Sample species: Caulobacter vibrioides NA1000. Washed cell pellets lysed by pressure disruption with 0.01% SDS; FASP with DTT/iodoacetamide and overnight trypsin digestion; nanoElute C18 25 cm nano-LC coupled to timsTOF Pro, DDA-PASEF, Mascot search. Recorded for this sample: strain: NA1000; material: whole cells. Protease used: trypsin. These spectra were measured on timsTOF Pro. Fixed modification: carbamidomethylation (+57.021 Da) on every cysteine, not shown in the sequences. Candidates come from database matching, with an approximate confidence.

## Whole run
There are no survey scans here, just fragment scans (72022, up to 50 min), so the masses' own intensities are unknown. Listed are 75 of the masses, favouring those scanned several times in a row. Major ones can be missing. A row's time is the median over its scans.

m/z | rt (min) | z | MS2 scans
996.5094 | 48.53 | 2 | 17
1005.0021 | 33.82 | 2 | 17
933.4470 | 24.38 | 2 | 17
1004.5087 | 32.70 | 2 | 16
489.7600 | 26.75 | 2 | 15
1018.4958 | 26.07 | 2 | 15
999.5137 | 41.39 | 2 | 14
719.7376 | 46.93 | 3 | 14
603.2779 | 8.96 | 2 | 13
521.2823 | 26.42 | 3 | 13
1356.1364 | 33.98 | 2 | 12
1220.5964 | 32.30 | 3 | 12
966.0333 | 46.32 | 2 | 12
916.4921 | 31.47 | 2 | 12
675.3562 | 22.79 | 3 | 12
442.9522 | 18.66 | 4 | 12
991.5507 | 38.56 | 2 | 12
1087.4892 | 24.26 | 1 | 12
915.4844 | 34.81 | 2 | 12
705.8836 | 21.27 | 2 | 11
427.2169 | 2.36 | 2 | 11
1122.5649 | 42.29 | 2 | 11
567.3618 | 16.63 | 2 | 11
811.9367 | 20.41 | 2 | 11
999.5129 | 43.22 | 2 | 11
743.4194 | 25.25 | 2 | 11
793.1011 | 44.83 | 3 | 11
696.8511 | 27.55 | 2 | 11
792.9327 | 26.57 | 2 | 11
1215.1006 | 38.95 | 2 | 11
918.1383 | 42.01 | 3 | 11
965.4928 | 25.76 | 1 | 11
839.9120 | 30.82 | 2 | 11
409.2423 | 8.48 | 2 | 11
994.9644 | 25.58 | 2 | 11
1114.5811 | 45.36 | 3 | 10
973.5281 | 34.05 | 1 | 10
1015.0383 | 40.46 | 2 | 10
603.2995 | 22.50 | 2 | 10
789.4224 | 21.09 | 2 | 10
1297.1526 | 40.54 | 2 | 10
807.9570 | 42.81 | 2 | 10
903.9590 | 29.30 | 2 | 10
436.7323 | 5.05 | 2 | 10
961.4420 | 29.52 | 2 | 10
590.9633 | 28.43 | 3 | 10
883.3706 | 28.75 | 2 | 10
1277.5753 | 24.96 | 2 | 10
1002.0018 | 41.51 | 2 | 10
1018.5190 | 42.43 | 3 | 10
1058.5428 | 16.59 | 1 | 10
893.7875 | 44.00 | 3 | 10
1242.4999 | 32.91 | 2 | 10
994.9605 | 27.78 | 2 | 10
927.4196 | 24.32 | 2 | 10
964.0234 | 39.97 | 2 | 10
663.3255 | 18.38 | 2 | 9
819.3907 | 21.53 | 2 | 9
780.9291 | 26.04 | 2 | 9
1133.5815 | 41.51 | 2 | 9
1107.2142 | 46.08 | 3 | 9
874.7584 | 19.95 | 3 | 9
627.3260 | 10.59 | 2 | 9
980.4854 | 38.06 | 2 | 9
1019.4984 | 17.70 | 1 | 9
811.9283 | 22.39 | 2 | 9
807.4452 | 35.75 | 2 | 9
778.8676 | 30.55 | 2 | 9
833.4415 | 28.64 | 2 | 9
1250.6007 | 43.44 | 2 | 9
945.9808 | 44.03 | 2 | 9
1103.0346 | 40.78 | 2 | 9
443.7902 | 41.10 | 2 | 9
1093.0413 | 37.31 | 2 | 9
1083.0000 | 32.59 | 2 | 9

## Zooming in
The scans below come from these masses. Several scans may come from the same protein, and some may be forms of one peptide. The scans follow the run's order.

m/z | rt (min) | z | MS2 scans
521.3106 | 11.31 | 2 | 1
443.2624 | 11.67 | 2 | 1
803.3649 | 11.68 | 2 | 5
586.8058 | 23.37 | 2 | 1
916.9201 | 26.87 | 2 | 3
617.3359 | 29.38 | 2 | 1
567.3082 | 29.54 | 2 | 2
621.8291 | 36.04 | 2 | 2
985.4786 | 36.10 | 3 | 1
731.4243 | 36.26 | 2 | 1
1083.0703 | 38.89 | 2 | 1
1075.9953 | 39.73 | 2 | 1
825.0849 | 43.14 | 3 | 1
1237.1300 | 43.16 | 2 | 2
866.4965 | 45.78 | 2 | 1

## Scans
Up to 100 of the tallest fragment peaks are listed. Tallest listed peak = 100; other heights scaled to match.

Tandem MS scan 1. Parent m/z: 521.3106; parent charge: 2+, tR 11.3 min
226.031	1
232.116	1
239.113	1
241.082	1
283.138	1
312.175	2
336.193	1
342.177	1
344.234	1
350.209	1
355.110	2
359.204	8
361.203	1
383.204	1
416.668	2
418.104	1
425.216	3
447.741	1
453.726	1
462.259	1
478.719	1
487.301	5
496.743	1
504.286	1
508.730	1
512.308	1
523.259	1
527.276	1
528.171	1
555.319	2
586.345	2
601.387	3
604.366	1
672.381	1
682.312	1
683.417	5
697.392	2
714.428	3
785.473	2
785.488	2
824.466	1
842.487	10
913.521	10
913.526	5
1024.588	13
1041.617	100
Peaks accounted for:
359.204  y(3)+
487.301  y(4)+
714.428  y(6)+
785.473  y(7)+
842.487  y(8)+
913.521  y(9)+
555.319  b(6)+
683.417  b(7)+
342.177  y(3)-NH3+
697.392  y(6)-NH3+
824.466  y(8)-H2O+
425.216  b(5)-NH3+
512.308  precursor-H2O++
1041.617  precursor+
Proposed peptide: KAGANLKPSR (prob. 0.99)
Source protein: PaaI-family thioesterase (CCNA_03760, A0A0H3CE86)

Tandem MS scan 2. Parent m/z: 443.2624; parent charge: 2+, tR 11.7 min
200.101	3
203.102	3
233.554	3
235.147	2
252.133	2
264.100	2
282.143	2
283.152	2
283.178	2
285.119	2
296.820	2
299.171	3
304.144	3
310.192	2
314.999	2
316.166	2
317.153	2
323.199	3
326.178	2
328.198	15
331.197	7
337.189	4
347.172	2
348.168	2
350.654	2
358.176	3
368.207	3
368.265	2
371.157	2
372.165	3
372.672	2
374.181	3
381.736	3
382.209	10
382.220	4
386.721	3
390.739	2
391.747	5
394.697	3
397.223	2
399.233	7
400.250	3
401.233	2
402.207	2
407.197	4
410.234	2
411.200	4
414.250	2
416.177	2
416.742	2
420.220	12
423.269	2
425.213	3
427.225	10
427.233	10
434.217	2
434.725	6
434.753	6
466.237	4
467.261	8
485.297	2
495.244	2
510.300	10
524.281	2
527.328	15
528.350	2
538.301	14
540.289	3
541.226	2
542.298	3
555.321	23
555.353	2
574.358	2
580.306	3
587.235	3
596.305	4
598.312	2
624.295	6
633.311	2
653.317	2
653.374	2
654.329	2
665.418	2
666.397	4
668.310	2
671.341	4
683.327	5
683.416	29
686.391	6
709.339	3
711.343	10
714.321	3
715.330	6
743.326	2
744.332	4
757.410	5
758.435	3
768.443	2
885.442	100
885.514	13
Against scan 1, the neutral mass is about 156.10 Da lighter. The peaks in common include that scan's b(6)+ and b(7)+. Moved by the same mass: scan 1's y(3)+ to 203.102 (y(2)+ here), y(4)+ to 331.197 (y(3)+ here), y(8)+ to 686.391 (y(7)+ here), y(9)+ to 757.410 (y(8)+ here).
Peaks accounted for:
203.102  y(2)+
331.197  y(3)+
686.391  y(7)+
757.410  y(8)+
328.198  b(4)+
555.321  b(6)+
683.416  b(7)+
390.739  b(8)++
310.192  b(4)-H2O+
425.213  b(5)-NH3+
538.301  b(6)-NH3+
665.418  b(7)-H2O+
666.397  b(7)-NH3+
381.736  b(8)-H2O++
382.220  b(8)-NH3++
527.328  a(6)+
434.753  precursor-NH3++
885.514  precursor+
200.101  int. AGA
299.171  int. ANL
Proposed peptide: KAGANLKPS (prob. 0.98)
Source protein: PaaI-family thioesterase (CCNA_03760, A0A0H3CE86)

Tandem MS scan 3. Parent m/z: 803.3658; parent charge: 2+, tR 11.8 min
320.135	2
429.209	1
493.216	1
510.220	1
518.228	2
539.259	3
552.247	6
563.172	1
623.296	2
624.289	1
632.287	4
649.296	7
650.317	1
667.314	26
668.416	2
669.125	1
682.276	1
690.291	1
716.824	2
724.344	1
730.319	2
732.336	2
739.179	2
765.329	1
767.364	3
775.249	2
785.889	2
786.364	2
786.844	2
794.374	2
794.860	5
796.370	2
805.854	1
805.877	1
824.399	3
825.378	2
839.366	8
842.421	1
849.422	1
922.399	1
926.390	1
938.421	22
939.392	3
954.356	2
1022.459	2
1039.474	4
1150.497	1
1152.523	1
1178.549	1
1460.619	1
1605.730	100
Peaks accounted for:
839.366  y(6)+
510.220  b(5)+
767.364  b(8)+
794.374  precursor-H2O++
794.860  precursor-NH3++
1605.730  precursor+
Proposed peptide: HSLGDVTGAYWDER (prob. 0.60); alternatively another sequence or form (prob. 0.40)
Source protein: a variant or close relative of D-xylose 1-dehydrogenase (xylB, B8H1Z0), if the peptide is right

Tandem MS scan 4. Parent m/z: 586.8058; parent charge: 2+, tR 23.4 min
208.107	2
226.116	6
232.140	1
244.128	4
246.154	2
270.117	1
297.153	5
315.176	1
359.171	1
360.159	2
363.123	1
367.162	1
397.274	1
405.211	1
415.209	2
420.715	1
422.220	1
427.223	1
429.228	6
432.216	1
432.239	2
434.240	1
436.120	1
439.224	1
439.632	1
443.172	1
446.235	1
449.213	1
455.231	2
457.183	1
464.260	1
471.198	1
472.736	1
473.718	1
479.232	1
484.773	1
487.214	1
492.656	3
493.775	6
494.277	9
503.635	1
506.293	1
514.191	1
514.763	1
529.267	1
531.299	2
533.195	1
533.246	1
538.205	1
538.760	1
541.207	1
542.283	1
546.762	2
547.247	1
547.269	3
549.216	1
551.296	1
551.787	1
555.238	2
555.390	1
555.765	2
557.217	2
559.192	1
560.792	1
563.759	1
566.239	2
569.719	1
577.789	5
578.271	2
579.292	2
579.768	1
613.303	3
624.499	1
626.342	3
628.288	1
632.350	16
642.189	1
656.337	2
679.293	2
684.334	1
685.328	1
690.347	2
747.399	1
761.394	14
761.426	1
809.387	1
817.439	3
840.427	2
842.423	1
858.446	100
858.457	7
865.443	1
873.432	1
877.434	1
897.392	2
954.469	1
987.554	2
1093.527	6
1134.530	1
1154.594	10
Peaks accounted for:
246.154  y(2)+
432.239  y(3)+
531.299  y(4)+
632.350  y(5)+
761.394  y(6)+
858.446  y(7)+
493.775  y(8)++
551.296  y(9)++
415.209  y(3)-NH3+
840.427  y(7)-H2O+
420.715  y(7)-H2O++
484.773  y(8)-H2O++
542.283  y(9)-H2O++
297.153  b(3)-H2O+
455.231  b(8)-H2O++
244.128  int. DK
684.334  int. PETVWA
Proposed peptide: ADKPETVWAR (prob. 0.99)
Source protein: Cyclic di-GMP effector protein PopA (popA, A0A0H3C8I4)

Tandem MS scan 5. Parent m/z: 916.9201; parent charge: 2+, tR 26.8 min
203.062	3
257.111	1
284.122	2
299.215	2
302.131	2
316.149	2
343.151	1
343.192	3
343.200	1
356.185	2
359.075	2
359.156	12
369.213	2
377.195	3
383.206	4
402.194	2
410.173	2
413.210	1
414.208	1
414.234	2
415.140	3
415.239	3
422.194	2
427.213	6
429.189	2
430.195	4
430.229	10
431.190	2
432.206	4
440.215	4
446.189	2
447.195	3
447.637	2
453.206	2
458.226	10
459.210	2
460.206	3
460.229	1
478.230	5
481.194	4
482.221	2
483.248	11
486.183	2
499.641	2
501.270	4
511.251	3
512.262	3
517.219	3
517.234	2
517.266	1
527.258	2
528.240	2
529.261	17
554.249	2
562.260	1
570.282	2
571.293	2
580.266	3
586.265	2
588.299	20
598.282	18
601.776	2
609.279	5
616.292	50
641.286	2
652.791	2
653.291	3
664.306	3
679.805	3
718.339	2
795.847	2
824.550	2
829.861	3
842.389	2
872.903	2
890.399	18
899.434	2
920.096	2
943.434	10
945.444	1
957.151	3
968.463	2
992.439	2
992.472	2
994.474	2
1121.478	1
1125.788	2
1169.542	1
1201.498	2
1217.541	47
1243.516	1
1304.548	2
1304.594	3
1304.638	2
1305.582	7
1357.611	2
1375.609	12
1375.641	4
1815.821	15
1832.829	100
Peaks accounted for:
377.195  y(3)+
664.306  y(6)+
890.399  y(8)+
1217.541  y(11)+
609.279  y(11)++
652.791  y(12)++
1375.609  y(13)+
359.156  b(4)+
458.226  b(5)+
529.261  b(6)+
616.292  b(7)+
842.389  b(9)+
943.434  b(10)+
1169.542  b(12)+
460.229  y(4)-H2O+
1357.611  y(13)-H2O+
679.805  y(13)-NH3++
829.861  y(16)-H2O++
440.215  b(5)-H2O+
511.251  b(6)-H2O+
598.282  b(7)-H2O+
430.229  a(5)+
588.299  a(7)+
1832.829  precursor+
284.122  int. PEG
302.131  int. VSD
Proposed peptide: GVSDVASPETPEGETAMR (prob. 0.90)
Source protein: Cyclic di-GMP effector protein PopA (popA, A0A0H3C8I4)

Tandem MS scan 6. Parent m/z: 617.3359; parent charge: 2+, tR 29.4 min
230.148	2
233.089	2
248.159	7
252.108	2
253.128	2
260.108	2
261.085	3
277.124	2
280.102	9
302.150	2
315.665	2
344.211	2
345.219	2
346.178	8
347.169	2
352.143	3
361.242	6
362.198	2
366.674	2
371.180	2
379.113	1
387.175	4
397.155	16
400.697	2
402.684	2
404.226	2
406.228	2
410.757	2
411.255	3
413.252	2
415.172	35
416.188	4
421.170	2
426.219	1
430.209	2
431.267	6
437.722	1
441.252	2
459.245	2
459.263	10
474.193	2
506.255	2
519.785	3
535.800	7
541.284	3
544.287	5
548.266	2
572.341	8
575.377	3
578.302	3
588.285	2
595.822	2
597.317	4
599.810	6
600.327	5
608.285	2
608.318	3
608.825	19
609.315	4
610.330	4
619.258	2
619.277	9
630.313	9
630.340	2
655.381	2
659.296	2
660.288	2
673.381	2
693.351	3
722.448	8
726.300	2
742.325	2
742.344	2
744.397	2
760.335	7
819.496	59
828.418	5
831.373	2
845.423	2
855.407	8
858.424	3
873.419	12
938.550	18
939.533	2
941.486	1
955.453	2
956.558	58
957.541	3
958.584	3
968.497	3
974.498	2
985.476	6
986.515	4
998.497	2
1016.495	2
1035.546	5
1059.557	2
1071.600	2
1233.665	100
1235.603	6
Peaks accounted for:
248.159  y(2)+
361.242  y(3)+
575.377  y(5)+
722.448  y(6)+
819.496  y(7)+
956.558  y(8)+
535.800  y(9)++
415.172  b(3)+
659.296  b(5)+
760.335  b(6)+
873.419  b(7)+
986.515  b(8)+
544.287  b(9)++
230.148  y(2)-H2O+
938.550  y(8)-H2O+
939.533  y(8)-NH3+
261.085  b(2)-NH3+
397.155  b(3)-H2O+
742.325  b(6)-H2O+
855.407  b(7)-H2O+
968.497  b(8)-H2O+
387.175  a(3)+
845.423  a(7)+
608.318  precursor-H2O++
608.825  precursor-NH3++
1233.665  precursor+
252.108  int. NH
346.178  int. PFT
459.263  int. PFTI
572.341  int. PFTII
Proposed peptide: YNHPFTIITK (prob. 0.99)
Source protein: Radical SAM superfamily protein (CCNA_01391, A0A0H3C991)

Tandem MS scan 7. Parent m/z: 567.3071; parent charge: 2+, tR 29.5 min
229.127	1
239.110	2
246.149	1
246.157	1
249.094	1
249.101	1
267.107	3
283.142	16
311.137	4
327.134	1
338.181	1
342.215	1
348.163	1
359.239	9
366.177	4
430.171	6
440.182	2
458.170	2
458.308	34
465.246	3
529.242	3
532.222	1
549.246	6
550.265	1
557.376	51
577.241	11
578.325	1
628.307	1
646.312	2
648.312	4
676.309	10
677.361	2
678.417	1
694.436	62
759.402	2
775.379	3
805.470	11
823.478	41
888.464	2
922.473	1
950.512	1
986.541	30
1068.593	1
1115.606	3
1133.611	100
Peaks accounted for:
359.239  y(3)+
458.308  y(4)+
676.309  b(8)+
775.379  b(9)+
342.215  y(3)-NH3+
311.137  b(4)-NH3+
648.312  a(8)+
1133.611  precursor+
Proposed peptide: AGAQGAGYVALR (prob. 0.60); alternatively another sequence or form (prob. 0.40)
Source protein: a variant or close relative of Radical SAM superfamily protein (CCNA_01391, A0A0H3C991), if the peptide is right

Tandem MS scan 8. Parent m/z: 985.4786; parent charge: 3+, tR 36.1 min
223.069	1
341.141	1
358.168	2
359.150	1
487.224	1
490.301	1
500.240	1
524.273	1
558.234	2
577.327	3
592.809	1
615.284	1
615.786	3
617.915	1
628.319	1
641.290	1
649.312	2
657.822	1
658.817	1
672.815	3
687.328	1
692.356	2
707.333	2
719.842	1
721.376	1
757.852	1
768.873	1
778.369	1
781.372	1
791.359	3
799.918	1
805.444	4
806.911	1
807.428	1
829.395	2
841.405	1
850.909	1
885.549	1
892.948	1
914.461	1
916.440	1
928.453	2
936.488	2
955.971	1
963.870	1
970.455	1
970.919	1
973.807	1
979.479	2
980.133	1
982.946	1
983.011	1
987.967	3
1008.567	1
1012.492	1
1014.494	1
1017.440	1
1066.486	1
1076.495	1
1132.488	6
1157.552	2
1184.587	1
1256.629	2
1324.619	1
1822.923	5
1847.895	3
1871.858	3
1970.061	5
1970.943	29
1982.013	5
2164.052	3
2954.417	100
Peaks accounted for:
490.301  y(5)+
577.327  y(6)+
692.356  y(7)+
805.444  y(8)+
936.488  y(9)+
1184.587  y(11)+
592.809  y(11)++
628.319  y(12)++
806.911  y(16)++
1822.923  y(18)+
2164.052  y(21)+
791.359  b(7)+
1132.488  b(10)+
615.284  b(11)++
707.333  b(13)++
757.852  b(14)++
1871.858  b(18)+
500.240  b(9)-H2O++
558.234  b(10)-NH3++
1324.619  b(12)-H2O+
841.405  b(16)-H2O++
1066.486  b(20)-H2O++
979.479  precursor-H2O+++
2954.417  precursor+
Proposed peptide: AVAYDRDPEDPIATGQATFMLDSSAGKK (prob. 0.99)
Source protein: PaaI-family thioesterase (CCNA_03760, A0A0H3CE86)

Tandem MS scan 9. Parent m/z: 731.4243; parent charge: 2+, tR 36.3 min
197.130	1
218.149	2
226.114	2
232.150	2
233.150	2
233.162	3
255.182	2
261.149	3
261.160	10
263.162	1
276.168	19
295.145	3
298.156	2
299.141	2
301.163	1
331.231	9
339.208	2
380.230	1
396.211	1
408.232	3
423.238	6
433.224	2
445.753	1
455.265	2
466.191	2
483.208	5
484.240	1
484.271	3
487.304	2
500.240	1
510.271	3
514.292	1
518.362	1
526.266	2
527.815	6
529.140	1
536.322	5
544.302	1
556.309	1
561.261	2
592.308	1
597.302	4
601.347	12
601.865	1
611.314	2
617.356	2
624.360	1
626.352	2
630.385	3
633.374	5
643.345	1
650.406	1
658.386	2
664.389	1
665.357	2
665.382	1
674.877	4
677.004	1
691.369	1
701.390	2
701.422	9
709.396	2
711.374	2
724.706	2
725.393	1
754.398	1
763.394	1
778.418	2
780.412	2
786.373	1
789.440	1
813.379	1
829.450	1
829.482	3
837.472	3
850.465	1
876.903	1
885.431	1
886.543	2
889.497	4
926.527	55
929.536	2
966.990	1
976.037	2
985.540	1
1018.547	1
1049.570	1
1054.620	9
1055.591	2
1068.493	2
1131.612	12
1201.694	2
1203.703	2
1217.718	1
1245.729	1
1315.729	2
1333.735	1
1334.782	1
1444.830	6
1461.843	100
Peaks accounted for:
218.149  y(2)+
331.231  y(3)+
630.385  y(6)+
701.422  y(7)+
829.482  y(8)+
926.527  y(9)+
1054.620  y(10)+
527.815  y(10)++
1201.694  y(11)+
601.347  y(11)++
674.877  y(12)++
261.160  b(2)+
408.232  b(3)+
536.322  b(4)+
633.374  b(5)+
889.497  b(8)+
1018.547  b(9)+
1131.612  b(10)+
1315.729  b(12)+
658.386  b(12)++
233.162  a(2)+
380.230  a(3)+
1461.843  precursor+
423.238  int. FFK
Proposed peptide: IFFKPQAGELLAK (prob. 0.99)
Source protein: Radical SAM superfamily protein (CCNA_01391, A0A0H3C991)

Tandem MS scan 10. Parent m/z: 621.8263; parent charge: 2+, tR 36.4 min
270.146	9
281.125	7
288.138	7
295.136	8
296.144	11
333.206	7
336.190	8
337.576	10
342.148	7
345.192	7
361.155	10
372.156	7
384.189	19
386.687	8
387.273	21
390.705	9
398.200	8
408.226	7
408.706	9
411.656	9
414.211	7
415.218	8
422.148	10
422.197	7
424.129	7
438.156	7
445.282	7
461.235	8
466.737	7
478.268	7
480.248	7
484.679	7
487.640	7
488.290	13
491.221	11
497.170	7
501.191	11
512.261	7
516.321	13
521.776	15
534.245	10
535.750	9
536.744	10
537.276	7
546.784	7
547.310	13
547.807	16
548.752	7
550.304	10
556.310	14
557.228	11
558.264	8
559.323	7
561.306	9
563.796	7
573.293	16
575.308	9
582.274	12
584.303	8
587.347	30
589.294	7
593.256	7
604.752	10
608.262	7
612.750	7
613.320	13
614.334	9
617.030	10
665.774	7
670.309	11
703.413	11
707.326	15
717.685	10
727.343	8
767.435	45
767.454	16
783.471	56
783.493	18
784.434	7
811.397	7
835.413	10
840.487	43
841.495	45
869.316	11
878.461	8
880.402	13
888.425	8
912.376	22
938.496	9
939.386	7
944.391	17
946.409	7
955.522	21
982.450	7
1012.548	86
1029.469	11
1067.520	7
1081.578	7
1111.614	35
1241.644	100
Peaks accounted for:
387.273  y(3)+
516.321  y(4)+
587.347  y(5)+
783.471  y(7)+
840.487  y(8)+
955.522  y(9)+
478.268  y(9)++
1012.548  y(10)+
1111.614  y(11)+
556.310  y(11)++
288.138  b(3)+
557.228  b(6)+
727.343  b(8)+
938.496  y(9)-NH3+
547.310  y(11)-H2O++
613.320  precursor-NH3++
547.807  y(11)-H2O++ M+1
841.495  y(8)+ M+1
Proposed peptide: MVGDGPVAEVLR (prob. 0.99)
Source protein: Radical SAM superfamily protein (CCNA_01391, A0A0H3C991)

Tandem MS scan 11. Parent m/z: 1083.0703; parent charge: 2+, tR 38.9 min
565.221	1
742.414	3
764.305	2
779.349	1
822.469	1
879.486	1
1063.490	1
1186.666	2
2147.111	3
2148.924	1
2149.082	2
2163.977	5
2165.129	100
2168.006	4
Peaks accounted for:
742.414  y(7)+
879.486  y(8)+
1186.666  y(11)+
565.221  b(5)+
779.349  b(7)+
2165.129  precursor+
Proposed peptide: SQSFDLTLSPPLHPSQAALR (prob. 0.90)
Source protein: Cyclic di-GMP effector protein PopA (popA, A0A0H3C8I4)

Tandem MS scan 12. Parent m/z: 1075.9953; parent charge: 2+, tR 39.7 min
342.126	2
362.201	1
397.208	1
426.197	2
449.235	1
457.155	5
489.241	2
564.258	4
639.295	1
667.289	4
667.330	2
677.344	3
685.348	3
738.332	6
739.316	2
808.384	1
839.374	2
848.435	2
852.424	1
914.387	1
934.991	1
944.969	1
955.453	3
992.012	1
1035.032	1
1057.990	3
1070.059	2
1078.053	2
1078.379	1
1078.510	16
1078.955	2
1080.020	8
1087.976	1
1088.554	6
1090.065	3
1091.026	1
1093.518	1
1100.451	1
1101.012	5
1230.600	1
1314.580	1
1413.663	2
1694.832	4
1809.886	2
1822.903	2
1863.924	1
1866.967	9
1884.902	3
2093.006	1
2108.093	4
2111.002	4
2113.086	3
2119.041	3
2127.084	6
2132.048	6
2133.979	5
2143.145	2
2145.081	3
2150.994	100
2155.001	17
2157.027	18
Peaks accounted for:
362.201  y(4)+
449.235  y(5)+
564.258  y(6)+
677.344  y(7)+
808.384  y(8)+
955.453  y(9)+
1413.663  y(14)+
1694.832  y(17)+
1809.886  y(18)+
342.126  b(3)+
457.155  b(4)+
667.289  b(6)+
738.332  b(7)+
839.374  b(8)+
639.295  a(6)+
2150.994  precursor+
Proposed peptide: DPEDPIATGQATFMLDSSAGK (prob. 0.90)
Source protein: PaaI-family thioesterase (CCNA_03760, A0A0H3CE86)

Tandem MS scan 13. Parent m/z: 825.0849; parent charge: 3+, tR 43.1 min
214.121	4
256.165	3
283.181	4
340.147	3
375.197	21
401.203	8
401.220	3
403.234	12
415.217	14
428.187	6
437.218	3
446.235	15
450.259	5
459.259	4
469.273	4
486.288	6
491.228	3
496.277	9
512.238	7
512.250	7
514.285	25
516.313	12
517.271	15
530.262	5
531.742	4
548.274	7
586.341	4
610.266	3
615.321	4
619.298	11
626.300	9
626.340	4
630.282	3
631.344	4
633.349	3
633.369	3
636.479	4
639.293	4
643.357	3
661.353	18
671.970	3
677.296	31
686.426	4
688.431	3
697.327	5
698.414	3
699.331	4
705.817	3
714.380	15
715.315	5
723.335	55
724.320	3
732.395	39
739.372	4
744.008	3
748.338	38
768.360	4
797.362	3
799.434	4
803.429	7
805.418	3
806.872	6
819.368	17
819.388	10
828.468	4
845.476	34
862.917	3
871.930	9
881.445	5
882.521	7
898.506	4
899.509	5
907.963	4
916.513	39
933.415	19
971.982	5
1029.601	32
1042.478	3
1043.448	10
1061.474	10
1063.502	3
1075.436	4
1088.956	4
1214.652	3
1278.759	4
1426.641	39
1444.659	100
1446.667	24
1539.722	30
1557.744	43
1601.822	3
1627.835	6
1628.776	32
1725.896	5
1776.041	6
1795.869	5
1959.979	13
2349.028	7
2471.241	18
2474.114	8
Peaks accounted for:
375.197  y(3)+
446.235  y(4)+
517.271  y(5)+
677.296  y(6)+
748.338  y(7)+
819.368  y(8)+
933.415  y(9)+
1061.474  y(10)+
1444.659  y(14)+
1557.744  y(15)+
1628.776  y(16)+
1959.979  y(19)+
415.217  b(4)+
514.285  b(5)+
661.353  b(6)+
732.395  b(7)+
845.476  b(8)+
916.513  b(9)+
1029.601  b(10)+
1725.896  b(17)+
1043.448  y(10)-H2O+
630.282  y(12)-NH3++
1426.641  y(14)-H2O+
1539.722  y(15)-H2O+
862.917  y(17)-NH3++
1795.869  y(18)-NH3+
971.982  y(19)-NH3++
496.277  b(5)-H2O+
714.380  b(7)-H2O+
898.506  b(9)-H2O+
486.288  a(5)+
256.165  int. ALA
401.203  int. ATEV
403.234  int. FALA
428.187  int. NQNA
Proposed peptide: LATEVFALALPATNQNAACAAAER (prob. 0.99)
Source protein: Cyclic di-GMP effector protein PopA (popA, A0A0H3C8I4)

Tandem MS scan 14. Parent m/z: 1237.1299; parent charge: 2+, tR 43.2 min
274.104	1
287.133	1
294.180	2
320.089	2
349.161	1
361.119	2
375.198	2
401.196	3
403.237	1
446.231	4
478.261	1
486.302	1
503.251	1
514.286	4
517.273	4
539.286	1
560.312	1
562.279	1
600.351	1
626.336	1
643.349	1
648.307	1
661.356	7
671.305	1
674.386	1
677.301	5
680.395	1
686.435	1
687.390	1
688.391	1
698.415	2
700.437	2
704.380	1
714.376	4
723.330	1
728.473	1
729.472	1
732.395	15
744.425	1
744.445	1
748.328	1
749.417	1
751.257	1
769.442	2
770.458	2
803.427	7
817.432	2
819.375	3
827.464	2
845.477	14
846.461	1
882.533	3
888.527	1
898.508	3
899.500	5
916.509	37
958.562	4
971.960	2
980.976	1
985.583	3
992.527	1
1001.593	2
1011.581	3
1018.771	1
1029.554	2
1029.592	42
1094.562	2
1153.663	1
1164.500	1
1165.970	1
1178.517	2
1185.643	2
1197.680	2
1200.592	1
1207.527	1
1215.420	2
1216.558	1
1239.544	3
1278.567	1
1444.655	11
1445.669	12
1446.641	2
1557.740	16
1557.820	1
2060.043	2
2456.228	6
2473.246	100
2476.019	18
Same neutral mass as scan 13, at another charge and at about the same time. The peaks in common include scan 13's y(3)+, y(4)+, y(5)+, y(6)+, y(7)+, y(8)+, y(14)+ and y(15)+.
Peaks accounted for:
375.198  y(3)+
446.231  y(4)+
517.273  y(5)+
677.301  y(6)+
748.328  y(7)+
819.375  y(8)+
1444.655  y(14)+
1557.740  y(15)+
514.286  b(5)+
661.356  b(6)+
732.395  b(7)+
845.477  b(8)+
916.509  b(9)+
1029.592  b(10)+
1197.680  b(12)+
287.133  y(2)-NH3+
971.960  y(19)-NH3++
643.349  b(6)-H2O+
714.376  b(7)-H2O+
827.464  b(8)-H2O+
898.508  b(9)-H2O+
1011.581  b(10)-H2O+
2473.246  precursor+
1445.669  y(14)+ M+1
Proposed peptide: LATEVFALALPATNQNAACAAAER (prob. 0.99)
Source protein: Cyclic di-GMP effector protein PopA (popA, A0A0H3C8I4)

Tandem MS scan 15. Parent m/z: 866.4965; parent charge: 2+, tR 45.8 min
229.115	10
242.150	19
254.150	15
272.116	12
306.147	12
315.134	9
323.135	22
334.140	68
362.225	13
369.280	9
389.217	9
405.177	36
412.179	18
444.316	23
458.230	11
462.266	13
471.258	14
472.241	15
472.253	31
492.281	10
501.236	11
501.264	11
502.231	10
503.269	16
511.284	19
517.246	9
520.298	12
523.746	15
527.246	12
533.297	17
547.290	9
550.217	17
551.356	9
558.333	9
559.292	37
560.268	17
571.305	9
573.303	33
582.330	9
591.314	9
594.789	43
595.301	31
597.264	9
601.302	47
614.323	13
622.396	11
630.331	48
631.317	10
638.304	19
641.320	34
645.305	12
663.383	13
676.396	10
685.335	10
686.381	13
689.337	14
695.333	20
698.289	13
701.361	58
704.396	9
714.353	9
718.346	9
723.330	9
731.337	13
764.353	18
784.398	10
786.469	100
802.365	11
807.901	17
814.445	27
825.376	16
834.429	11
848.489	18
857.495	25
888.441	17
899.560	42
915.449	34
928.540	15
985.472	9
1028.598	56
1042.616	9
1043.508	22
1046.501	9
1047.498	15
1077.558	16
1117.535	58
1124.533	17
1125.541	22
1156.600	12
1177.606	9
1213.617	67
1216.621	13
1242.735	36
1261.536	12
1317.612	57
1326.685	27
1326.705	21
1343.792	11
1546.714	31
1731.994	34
Peaks accounted for:
444.316  y(4)+
786.469  y(8)+
899.560  y(9)+
1028.598  y(10)+
1242.735  y(12)+
1343.792  y(13)+
242.150  b(3)+
389.217  b(4)+
591.314  b(6)+
704.396  b(7)+
663.383  y(13)-H2O++
472.253  b(5)-H2O+
573.303  b(6)-H2O+
686.381  b(7)-H2O+
857.495  precursor-H2O++
1731.994  precursor+
306.147  int. GFT
Proposed peptide: ALGFTTLEIGDAVALLK (prob. 0.99)
Source protein: PaaI-family thioesterase (CCNA_03760, A0A0H3CE86)

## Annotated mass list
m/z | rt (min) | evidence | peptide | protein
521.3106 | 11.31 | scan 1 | KAGANLKPSR | PaaI-family thioesterase (A0A0H3CE86)
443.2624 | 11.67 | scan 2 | KAGANLKPS | PaaI-family thioesterase (A0A0H3CE86)
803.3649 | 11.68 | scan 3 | HSLGDVTGAYWDER (uncertain) | a variant or close relative of xylB, if the peptide is right
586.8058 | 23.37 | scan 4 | ADKPETVWAR | popA
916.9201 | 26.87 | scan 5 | GVSDVASPETPEGETAMR | popA
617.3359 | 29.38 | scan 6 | YNHPFTIITK | Radical SAM superfamily protein (A0A0H3C991)
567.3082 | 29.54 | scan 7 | AGAQGAGYVALR (uncertain) | a variant or close relative of Radical SAM superfamily protein (A0A0H3C991), if the peptide is right
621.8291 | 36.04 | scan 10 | MVGDGPVAEVLR | Radical SAM superfamily protein (A0A0H3C991)
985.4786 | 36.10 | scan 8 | AVAYDRDPEDPIATGQATFMLDSSAGKK | PaaI-family thioesterase (A0A0H3CE86)
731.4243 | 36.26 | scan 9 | IFFKPQAGELLAK | Radical SAM superfamily protein (A0A0H3C991)
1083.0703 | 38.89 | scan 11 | SQSFDLTLSPPLHPSQAALR | popA
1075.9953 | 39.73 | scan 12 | DPEDPIATGQATFMLDSSAGK | PaaI-family thioesterase (A0A0H3CE86)
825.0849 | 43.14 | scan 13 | LATEVFALALPATNQNAACAAAER | popA
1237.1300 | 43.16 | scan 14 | LATEVFALALPATNQNAACAAAER | popA
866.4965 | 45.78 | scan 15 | ALGFTTLEIGDAVALLK | PaaI-family thioesterase (A0A0H3CE86)

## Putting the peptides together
- Scans 1, 2, 8, 12 and 15: 5 peptides of PaaI-family thioesterase (CCNA_03760, A0A0H3CE86). These scans cover residues 23-39 and 119-155 of its 166 residues.
- Scans 4, 5, 11, 13 and 14: 4 peptides of Cyclic di-GMP effector protein PopA (popA, A0A0H3C8I4). These scans cover residues 93-112, 245-262, 327-336 and 365-388 of its 441 residues.
- Scans 6, 9 and 10: 3 peptides of Radical SAM superfamily protein (CCNA_01391, A0A0H3C991). These scans cover residues 106-118, 159-168 and 311-322 of its 360 residues. Scan 7 may belong here too.